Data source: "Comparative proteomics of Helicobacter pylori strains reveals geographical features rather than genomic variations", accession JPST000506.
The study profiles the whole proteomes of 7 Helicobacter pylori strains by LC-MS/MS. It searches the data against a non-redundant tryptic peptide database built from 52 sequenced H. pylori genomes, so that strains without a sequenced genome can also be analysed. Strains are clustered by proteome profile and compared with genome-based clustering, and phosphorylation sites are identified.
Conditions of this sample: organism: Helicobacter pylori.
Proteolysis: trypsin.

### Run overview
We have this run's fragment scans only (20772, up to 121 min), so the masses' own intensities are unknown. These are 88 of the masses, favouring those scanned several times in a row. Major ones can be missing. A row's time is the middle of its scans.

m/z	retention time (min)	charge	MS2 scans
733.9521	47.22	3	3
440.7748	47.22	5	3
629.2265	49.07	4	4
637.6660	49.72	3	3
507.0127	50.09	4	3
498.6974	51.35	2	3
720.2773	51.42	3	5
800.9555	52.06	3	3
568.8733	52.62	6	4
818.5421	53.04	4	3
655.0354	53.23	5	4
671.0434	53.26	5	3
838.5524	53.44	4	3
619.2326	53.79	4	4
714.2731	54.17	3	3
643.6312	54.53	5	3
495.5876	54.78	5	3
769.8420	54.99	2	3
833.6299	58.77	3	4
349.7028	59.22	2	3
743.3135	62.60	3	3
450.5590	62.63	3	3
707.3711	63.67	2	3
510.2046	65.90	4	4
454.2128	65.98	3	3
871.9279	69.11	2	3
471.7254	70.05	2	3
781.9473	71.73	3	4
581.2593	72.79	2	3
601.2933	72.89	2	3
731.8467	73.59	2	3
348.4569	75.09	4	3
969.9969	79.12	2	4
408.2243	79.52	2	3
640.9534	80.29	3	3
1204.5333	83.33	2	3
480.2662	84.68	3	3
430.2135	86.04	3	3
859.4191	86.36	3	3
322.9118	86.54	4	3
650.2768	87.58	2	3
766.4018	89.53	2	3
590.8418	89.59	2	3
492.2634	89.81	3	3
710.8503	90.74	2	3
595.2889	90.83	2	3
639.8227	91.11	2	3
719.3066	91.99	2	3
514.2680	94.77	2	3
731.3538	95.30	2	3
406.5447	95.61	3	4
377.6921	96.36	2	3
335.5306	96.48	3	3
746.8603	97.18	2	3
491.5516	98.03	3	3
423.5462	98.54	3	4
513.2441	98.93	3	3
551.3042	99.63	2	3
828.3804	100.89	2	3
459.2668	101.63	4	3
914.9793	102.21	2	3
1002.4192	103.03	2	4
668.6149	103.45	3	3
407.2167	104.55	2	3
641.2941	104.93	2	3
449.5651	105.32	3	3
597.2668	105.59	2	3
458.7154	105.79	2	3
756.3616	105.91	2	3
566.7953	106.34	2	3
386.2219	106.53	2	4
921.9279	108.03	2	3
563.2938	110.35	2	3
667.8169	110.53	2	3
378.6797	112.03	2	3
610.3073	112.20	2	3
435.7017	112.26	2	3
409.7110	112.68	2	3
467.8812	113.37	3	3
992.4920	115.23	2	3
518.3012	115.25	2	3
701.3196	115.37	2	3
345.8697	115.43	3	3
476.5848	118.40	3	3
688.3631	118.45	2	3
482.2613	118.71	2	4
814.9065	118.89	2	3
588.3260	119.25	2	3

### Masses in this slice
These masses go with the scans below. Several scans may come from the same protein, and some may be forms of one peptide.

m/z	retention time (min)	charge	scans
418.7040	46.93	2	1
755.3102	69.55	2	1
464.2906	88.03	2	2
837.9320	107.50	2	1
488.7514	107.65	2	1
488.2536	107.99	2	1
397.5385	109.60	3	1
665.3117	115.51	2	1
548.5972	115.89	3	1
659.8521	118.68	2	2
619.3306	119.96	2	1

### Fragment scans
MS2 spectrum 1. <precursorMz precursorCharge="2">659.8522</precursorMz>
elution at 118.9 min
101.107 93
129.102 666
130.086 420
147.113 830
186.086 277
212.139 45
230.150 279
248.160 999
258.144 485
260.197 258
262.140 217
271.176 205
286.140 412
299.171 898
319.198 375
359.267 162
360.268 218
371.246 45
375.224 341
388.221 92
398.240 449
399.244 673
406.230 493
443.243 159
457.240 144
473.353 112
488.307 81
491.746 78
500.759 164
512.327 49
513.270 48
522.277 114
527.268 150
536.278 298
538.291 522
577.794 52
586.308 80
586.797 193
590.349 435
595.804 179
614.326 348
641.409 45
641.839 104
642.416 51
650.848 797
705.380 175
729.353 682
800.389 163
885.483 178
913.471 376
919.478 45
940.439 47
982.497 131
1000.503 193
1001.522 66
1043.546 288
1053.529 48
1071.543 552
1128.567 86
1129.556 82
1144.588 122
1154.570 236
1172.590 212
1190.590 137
Proposed sequence: KDRVDDALSATK
Assignment confidence: 99%
From: Chaperonin GroEL (groEL, P42383)
Marked peaks:
101.107  a1
129.102  y1-H2O
130.086  y1-NH3
147.113  y1
230.150  y2-H2O
248.160  y2
319.198  y3
388.221  y4-H2O
406.230  y4
457.240  b8++
491.746  b9-H2O++
500.759  b9++
527.268  b10-H2O++
536.278  b10++
538.291  y10++
577.794  b11-H2O++
586.797  b11++
590.349  y6
595.804  y11++
614.326  b5
650.848  prec-H2O++
705.380  y7
729.353  b6
800.389  b7
885.483  a8
913.471  b8
919.478  y9
982.497  b9-H2O
1000.503  b9
1043.546  a10
1053.529  b10-H2O
1071.543  b10
1154.570  b11-H2O
1172.590  b11

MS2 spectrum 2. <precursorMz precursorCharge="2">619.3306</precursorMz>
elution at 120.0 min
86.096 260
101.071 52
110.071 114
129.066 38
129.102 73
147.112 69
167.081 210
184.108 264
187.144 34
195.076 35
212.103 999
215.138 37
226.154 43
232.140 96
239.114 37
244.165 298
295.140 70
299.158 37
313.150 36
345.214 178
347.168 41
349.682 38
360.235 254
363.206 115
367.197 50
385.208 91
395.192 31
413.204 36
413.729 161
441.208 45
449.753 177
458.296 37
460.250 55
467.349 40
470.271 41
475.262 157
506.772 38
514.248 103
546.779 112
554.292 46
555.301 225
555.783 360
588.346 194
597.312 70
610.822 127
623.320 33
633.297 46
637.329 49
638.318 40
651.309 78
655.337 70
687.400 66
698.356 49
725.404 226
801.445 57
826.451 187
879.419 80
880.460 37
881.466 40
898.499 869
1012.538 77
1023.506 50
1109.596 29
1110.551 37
Proposed sequence: GAPNPNTQITPK
Assignment confidence: 99%
From: Beta-lactamase (HG562_03760, A0AAE7P6S6)
Marked peaks:
86.096  immonium L/I
101.071  a2
129.066  b2
129.102  y1-H2O
147.112  y1
226.154  y2-H2O
244.165  y2
295.140  internal-PNT-H2O
313.150  internal-PNT
345.214  y3
441.208  internal-PNTQ
449.753  y8++
458.296  y4
506.772  y9++
554.292  internal-PNTQI
555.301  y10++
610.822  prec-NH3++
655.337  internal-PNTQIT
687.400  y6
801.445  y7
881.466  y8-NH3
898.499  y8
1012.538  y9
1109.596  y10

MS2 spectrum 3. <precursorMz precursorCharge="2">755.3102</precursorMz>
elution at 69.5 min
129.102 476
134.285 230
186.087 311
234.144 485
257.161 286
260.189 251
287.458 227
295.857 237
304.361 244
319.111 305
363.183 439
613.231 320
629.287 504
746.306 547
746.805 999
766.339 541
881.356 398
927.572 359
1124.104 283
Proposed sequence: AGGVDNDDHHEGMR
Assignment confidence: 90%
From: RelA/SpoT family protein (HGK51_03790, A0ABD7CC42)
Marked peaks:
186.087  b3
363.183  y3
613.231  y10++
629.287  y5
746.306  prec-H2O++
746.805  prec-NH3++
766.339  y6
881.356  b9

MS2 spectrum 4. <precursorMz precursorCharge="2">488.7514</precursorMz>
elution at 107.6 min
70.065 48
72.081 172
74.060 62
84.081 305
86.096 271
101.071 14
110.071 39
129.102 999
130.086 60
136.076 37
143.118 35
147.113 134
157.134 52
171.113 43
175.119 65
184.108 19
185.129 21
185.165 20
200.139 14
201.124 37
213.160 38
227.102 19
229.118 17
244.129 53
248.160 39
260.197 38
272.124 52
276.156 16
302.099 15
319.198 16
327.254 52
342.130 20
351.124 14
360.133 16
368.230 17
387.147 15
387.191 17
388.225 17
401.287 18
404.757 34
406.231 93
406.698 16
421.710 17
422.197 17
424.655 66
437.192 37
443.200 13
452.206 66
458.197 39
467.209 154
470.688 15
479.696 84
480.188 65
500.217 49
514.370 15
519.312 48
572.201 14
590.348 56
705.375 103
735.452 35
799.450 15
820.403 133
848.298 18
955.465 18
Compared with scan 1, this peptide measures about 342.20 Da lighter. Recurring here: scan 1's y1, y2, y3, y4, y6 and y7. Moved by the same mass: scan 1's b5 to 272.124 (b2 here), b6 to 387.147 (b3 here).
Proposed sequence: [+57.0215]-VDDALSATK
Assignment confidence: 85%
From: Chaperonin GroEL (groEL, P42383)
Marked peaks:
72.081  immonium V
74.060  immonium T
84.081  immonium K-NH3
86.096  immonium L/I
129.102  a1
130.086  y1-NH3
147.113  y1
157.134  internal-AL-CO
185.129  internal-AL
201.124  internal-LS
244.129  a2
248.160  y2
272.124  b2
302.099  internal-DDA
319.198  y3
387.147  b3
388.225  y4-H2O
406.231  y4
519.312  y5
590.348  y6
705.375  y7
820.403  y8

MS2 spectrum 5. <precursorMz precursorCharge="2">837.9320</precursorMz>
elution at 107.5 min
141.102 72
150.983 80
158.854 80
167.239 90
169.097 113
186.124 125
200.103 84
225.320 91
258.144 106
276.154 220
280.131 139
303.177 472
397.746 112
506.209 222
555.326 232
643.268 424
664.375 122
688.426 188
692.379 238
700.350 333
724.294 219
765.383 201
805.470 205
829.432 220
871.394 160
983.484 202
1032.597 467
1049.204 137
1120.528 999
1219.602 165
Proposed sequence: [+57.0215]-AAQKVHLNLHDDEK
Assignment confidence: 75%
From: Chaperonin GroEL (groEL, P42383), if the peptide is right
Marked peaks:
200.103  b2
258.144  y2-H2O
276.154  y2
506.209  y4
555.326  b5
643.268  y5
692.379  b6
700.350  b12++
765.383  y13-NH3++
805.470  b7
829.432  prec-NH3++
983.484  y8
1032.597  b9
1120.528  y9
1219.602  y10

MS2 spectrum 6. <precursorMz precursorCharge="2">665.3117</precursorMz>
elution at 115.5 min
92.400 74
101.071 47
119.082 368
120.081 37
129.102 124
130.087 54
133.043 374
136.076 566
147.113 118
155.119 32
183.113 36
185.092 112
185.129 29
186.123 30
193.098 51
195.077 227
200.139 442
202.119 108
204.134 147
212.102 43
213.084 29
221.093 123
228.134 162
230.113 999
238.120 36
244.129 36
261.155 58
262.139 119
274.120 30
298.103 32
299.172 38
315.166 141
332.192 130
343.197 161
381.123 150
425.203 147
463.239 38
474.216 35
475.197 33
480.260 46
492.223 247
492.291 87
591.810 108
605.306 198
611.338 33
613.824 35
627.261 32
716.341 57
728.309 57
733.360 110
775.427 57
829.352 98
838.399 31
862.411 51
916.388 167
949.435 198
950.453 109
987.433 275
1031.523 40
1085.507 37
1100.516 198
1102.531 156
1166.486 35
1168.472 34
Proposed sequence: TQIASTTSDYDK
Assignment confidence: 99%
From: Chaperonin GroEL (groEL, P42383)
Marked peaks:
101.071  immonium Q
129.102  y1-H2O
130.087  y1-NH3
136.076  immonium Y
147.113  y1
185.129  internal-IA
202.119  a2
212.102  b2-H2O
213.084  b2-NH3
230.113  b2
244.129  y2-H2O
262.139  y2
343.197  b3
425.203  y3
627.261  y5
728.309  y6
829.352  y7
916.388  y8
987.433  y9
1100.516  y10
1166.486  b11-NH3

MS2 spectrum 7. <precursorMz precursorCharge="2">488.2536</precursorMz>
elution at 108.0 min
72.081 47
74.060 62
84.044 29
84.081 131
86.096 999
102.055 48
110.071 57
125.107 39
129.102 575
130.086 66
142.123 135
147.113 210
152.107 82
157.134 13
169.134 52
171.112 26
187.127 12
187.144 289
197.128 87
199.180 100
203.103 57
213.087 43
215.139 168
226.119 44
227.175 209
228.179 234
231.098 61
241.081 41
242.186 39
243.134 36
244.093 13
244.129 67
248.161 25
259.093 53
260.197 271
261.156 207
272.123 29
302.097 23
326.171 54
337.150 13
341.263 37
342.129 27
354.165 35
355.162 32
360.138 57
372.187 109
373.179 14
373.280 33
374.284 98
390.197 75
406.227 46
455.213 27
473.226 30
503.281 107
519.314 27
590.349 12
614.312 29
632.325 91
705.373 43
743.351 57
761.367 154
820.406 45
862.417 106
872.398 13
Proposed sequence: LTEEIENK
Assignment confidence: 99%
From: RelA/SpoT family protein (HGK51_03790, A0ABD7CC42)
Marked peaks:
74.060  immonium T
84.044  immonium E-H2O
84.081  immonium K-NH3
86.096  immonium L/I
102.055  immonium E
129.102  y1-H2O
130.086  y1-NH3
147.113  y1
187.144  a2
197.128  b2-H2O
203.103  internal-TE-CO
213.087  internal-TE-H2O
215.139  b2
231.098  internal-TE
241.081  internal-EE-H2O
243.134  internal-EI
244.093  internal-EN
244.129  y2-NH3
259.093  internal-EE
261.156  y2
326.171  b3-H2O
342.129  internal-TEE-H2O
360.138  internal-TEE
372.187  y3-H2O
390.197  y3
455.213  b4-H2O
473.226  b4
503.281  y4
614.312  y5-H2O
632.325  y5
743.351  y6-H2O
761.367  y6
862.417  y7

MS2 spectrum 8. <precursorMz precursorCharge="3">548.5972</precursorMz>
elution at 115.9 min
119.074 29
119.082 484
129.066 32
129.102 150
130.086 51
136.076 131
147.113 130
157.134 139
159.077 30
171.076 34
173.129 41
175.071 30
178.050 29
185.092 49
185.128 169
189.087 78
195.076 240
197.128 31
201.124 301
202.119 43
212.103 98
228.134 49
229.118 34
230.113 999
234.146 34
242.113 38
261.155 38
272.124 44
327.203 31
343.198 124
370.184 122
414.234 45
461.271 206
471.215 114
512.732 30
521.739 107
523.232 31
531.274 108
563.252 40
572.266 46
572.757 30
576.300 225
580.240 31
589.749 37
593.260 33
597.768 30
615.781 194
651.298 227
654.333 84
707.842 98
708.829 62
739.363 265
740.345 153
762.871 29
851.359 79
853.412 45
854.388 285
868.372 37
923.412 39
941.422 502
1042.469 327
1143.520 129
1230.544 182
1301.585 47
Compared with scan 6, this peptide measures about 314.16 Da heavier. Recurring here: scan 6's b2, b3 and y1. Shifted by that mass: that scan's y2 to 576.300 (y4 here), y3 to 739.363 (y5 here), y5 to 941.422 (y7 here), y6 to 1042.469 (y8 here), y7 to 1143.520 (y9 here).
Proposed sequence: TQIASTTSDYDK[+57.0215]EK
Assignment confidence: 50%
Also possible: TQIASTTSDYDKE[+57.0215]K (25%)
The fragments leave the site open.
From: Chaperonin GroEL (groEL, P42383), if the peptide is right
Marked peaks under the best match:
129.102  y1-H2O
130.086  y1-NH3
136.076  immonium Y
147.113  y1
157.134  internal-IA-CO
159.077  internal-AS
171.076  internal-ST-H2O
185.128  internal-IA
189.087  internal-ST
202.119  a2
212.103  b2-H2O
230.113  b2
343.198  b3
370.184  y5++
414.234  b4
461.271  y3
471.215  y7++
512.732  y8-H2O++
521.739  y8++
563.252  y9-H2O++
572.266  y9++
576.300  y4
593.260  internal-YDK[+57.0215]E
615.781  y10++
651.298  y11++
707.842  y12++
739.363  y5
762.871  y13-H2O++
854.388  y6
923.412  y7-H2O
941.422  y7
1042.469  y8
1143.520  y9
1230.544  y10
1301.585  y11

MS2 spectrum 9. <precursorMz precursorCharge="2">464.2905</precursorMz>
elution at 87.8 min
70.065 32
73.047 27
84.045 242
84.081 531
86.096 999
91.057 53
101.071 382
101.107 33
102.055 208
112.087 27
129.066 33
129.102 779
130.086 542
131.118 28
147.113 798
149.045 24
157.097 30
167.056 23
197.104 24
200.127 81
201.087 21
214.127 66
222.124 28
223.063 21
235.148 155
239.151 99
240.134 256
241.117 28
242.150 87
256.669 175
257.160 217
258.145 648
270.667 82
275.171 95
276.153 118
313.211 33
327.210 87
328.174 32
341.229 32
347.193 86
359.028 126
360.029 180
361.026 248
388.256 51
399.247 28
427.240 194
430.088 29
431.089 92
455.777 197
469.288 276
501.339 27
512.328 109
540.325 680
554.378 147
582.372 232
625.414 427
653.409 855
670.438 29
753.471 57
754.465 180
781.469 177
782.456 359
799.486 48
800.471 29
Proposed sequence: GRNVLIQK
Assignment confidence: 99%
From: Chaperonin GroEL (groEL, P42383)
Marked peaks:
84.045  immonium Q-NH3
84.081  immonium K-NH3
86.096  immonium L/I
101.071  immonium Q
101.107  immonium K
112.087  immonium R-NH3
129.102  y1-H2O
130.086  y1-NH3
147.113  y1
197.104  b2-NH3
214.127  b2
242.150  internal-IQ
257.160  y2-H2O
258.145  y2-NH3
270.667  b5++
275.171  y2
327.210  b6++
328.174  b3
388.256  y3
399.247  a4
427.240  b4
455.777  prec-NH3++
501.339  y4
512.328  a5
540.325  b5
625.414  a6
653.409  b6
753.471  a7
781.469  b7

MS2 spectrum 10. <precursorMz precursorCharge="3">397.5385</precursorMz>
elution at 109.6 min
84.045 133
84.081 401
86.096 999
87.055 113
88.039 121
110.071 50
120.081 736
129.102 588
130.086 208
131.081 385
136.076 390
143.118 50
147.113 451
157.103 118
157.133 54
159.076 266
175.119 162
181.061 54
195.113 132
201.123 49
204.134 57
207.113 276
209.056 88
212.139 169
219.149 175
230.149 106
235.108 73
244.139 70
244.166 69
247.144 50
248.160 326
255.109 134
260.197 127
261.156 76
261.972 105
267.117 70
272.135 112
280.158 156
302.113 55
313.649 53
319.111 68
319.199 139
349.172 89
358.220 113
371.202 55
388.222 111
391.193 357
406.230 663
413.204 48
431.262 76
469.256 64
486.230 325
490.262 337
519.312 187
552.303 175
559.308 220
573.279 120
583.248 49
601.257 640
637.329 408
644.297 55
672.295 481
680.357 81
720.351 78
Compared with scan 1, this peptide measures about 128.10 Da lighter. The peaks in common include scan 1's y1, y2, y3 and y4. Moved by the same mass: that scan's b5 to 486.230 (b4 here), b6 to 601.257 (b5 here), b7 to 672.295 (b6 here).
Proposed sequence: DRVDDALSATK
Assignment confidence: 99%
From: Chaperonin GroEL (groEL, P42383)
Marked peaks:
84.081  immonium K-NH3
86.096  immonium L/I
88.039  a1
129.102  y1-H2O
130.086  y1-NH3
131.081  internal-SA-CO
147.113  y1
159.076  internal-SA
201.123  internal-LS
230.149  y2-H2O
235.108  b4-NH3++
244.139  a2
248.160  y2
255.109  b2-NH3
272.135  b2
319.199  y3
371.202  b3
388.222  y4-H2O
406.230  y4
486.230  b4
519.312  y5
583.248  b5-H2O
601.257  b5
644.297  a6
672.295  b6

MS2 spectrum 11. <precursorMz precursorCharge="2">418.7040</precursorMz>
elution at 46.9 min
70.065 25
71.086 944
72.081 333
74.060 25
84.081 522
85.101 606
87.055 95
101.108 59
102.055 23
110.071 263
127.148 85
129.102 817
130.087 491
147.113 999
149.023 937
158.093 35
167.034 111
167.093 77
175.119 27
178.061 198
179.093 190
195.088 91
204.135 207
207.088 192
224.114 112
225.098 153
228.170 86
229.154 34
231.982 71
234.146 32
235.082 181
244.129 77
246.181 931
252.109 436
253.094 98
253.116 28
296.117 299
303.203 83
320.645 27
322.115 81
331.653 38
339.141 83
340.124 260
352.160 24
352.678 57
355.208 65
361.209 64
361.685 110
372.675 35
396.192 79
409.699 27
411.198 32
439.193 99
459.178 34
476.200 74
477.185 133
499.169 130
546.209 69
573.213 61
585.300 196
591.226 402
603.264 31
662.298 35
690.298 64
Proposed sequence: [+57.0215]-GHSHDVK
Assignment confidence: 75%
Also possible: GH[+57.0215]SHDVK (10%)
The fragments leave the site open.
From: Chaperonin GroEL (groEL, P42383)
Marked peaks under the best match:
72.081  immonium V
84.081  immonium K-NH3
87.055  a1
101.108  immonium K
110.071  immonium H
129.102  y1-H2O
130.087  y1-NH3
147.113  y1
207.088  internal-HS-H2O
224.114  a2
225.098  internal-HS
228.170  y2-H2O
229.154  y2-NH3
246.181  y2
252.109  b2
253.094  internal-HD
296.117  b5++
322.115  internal-SHD-H2O
339.141  b3
340.124  internal-SHD
352.160  internal-HDV
352.678  y6-H2O++
361.209  y3
361.685  y6++
409.699  prec-H2O++
439.193  internal-SHDV
476.200  b4
477.185  internal-HSHD
573.213  b5-H2O
585.300  y5
591.226  b5
662.298  a6
690.298  b6

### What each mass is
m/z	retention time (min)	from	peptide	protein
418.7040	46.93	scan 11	[+57.0215]-GHSHDVK (site uncertain)	groEL
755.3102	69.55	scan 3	AGGVDNDDHHEGMR	RelA/SpoT family protein (A0ABD7CC42)
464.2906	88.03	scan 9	GRNVLIQK	groEL
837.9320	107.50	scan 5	[+57.0215]-AAQKVHLNLHDDEK (uncertain)	groEL, if the peptide is right
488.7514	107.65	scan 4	[+57.0215]-VDDALSATK	groEL
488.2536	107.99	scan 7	LTEEIENK	RelA/SpoT family protein (A0ABD7CC42)
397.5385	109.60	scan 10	DRVDDALSATK	groEL
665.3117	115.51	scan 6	TQIASTTSDYDK	groEL
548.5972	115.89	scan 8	TQIASTTSDYDK[+57.0215]EK (uncertain)	groEL, if the peptide is right
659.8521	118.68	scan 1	KDRVDDALSATK	groEL
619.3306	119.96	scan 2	GAPNPNTQITPK	Beta-lactamase (A0AAE7P6S6)

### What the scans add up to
- Scans 1, 4, 6, 9, 10 and 11: 6 peptides of Chaperonin GroEL (groEL, P42383). These scans cover residues 34-41, 336-342, 350-361 and 392-403 of its 546 residues. Scans 5 and 8 may belong here too.
- Scans 3 and 7: 2 peptides of RelA/SpoT family protein (HGK51_03790, A0ABD7CC42). These scans cover residues 373-386 and 566-573 of its 776 residues.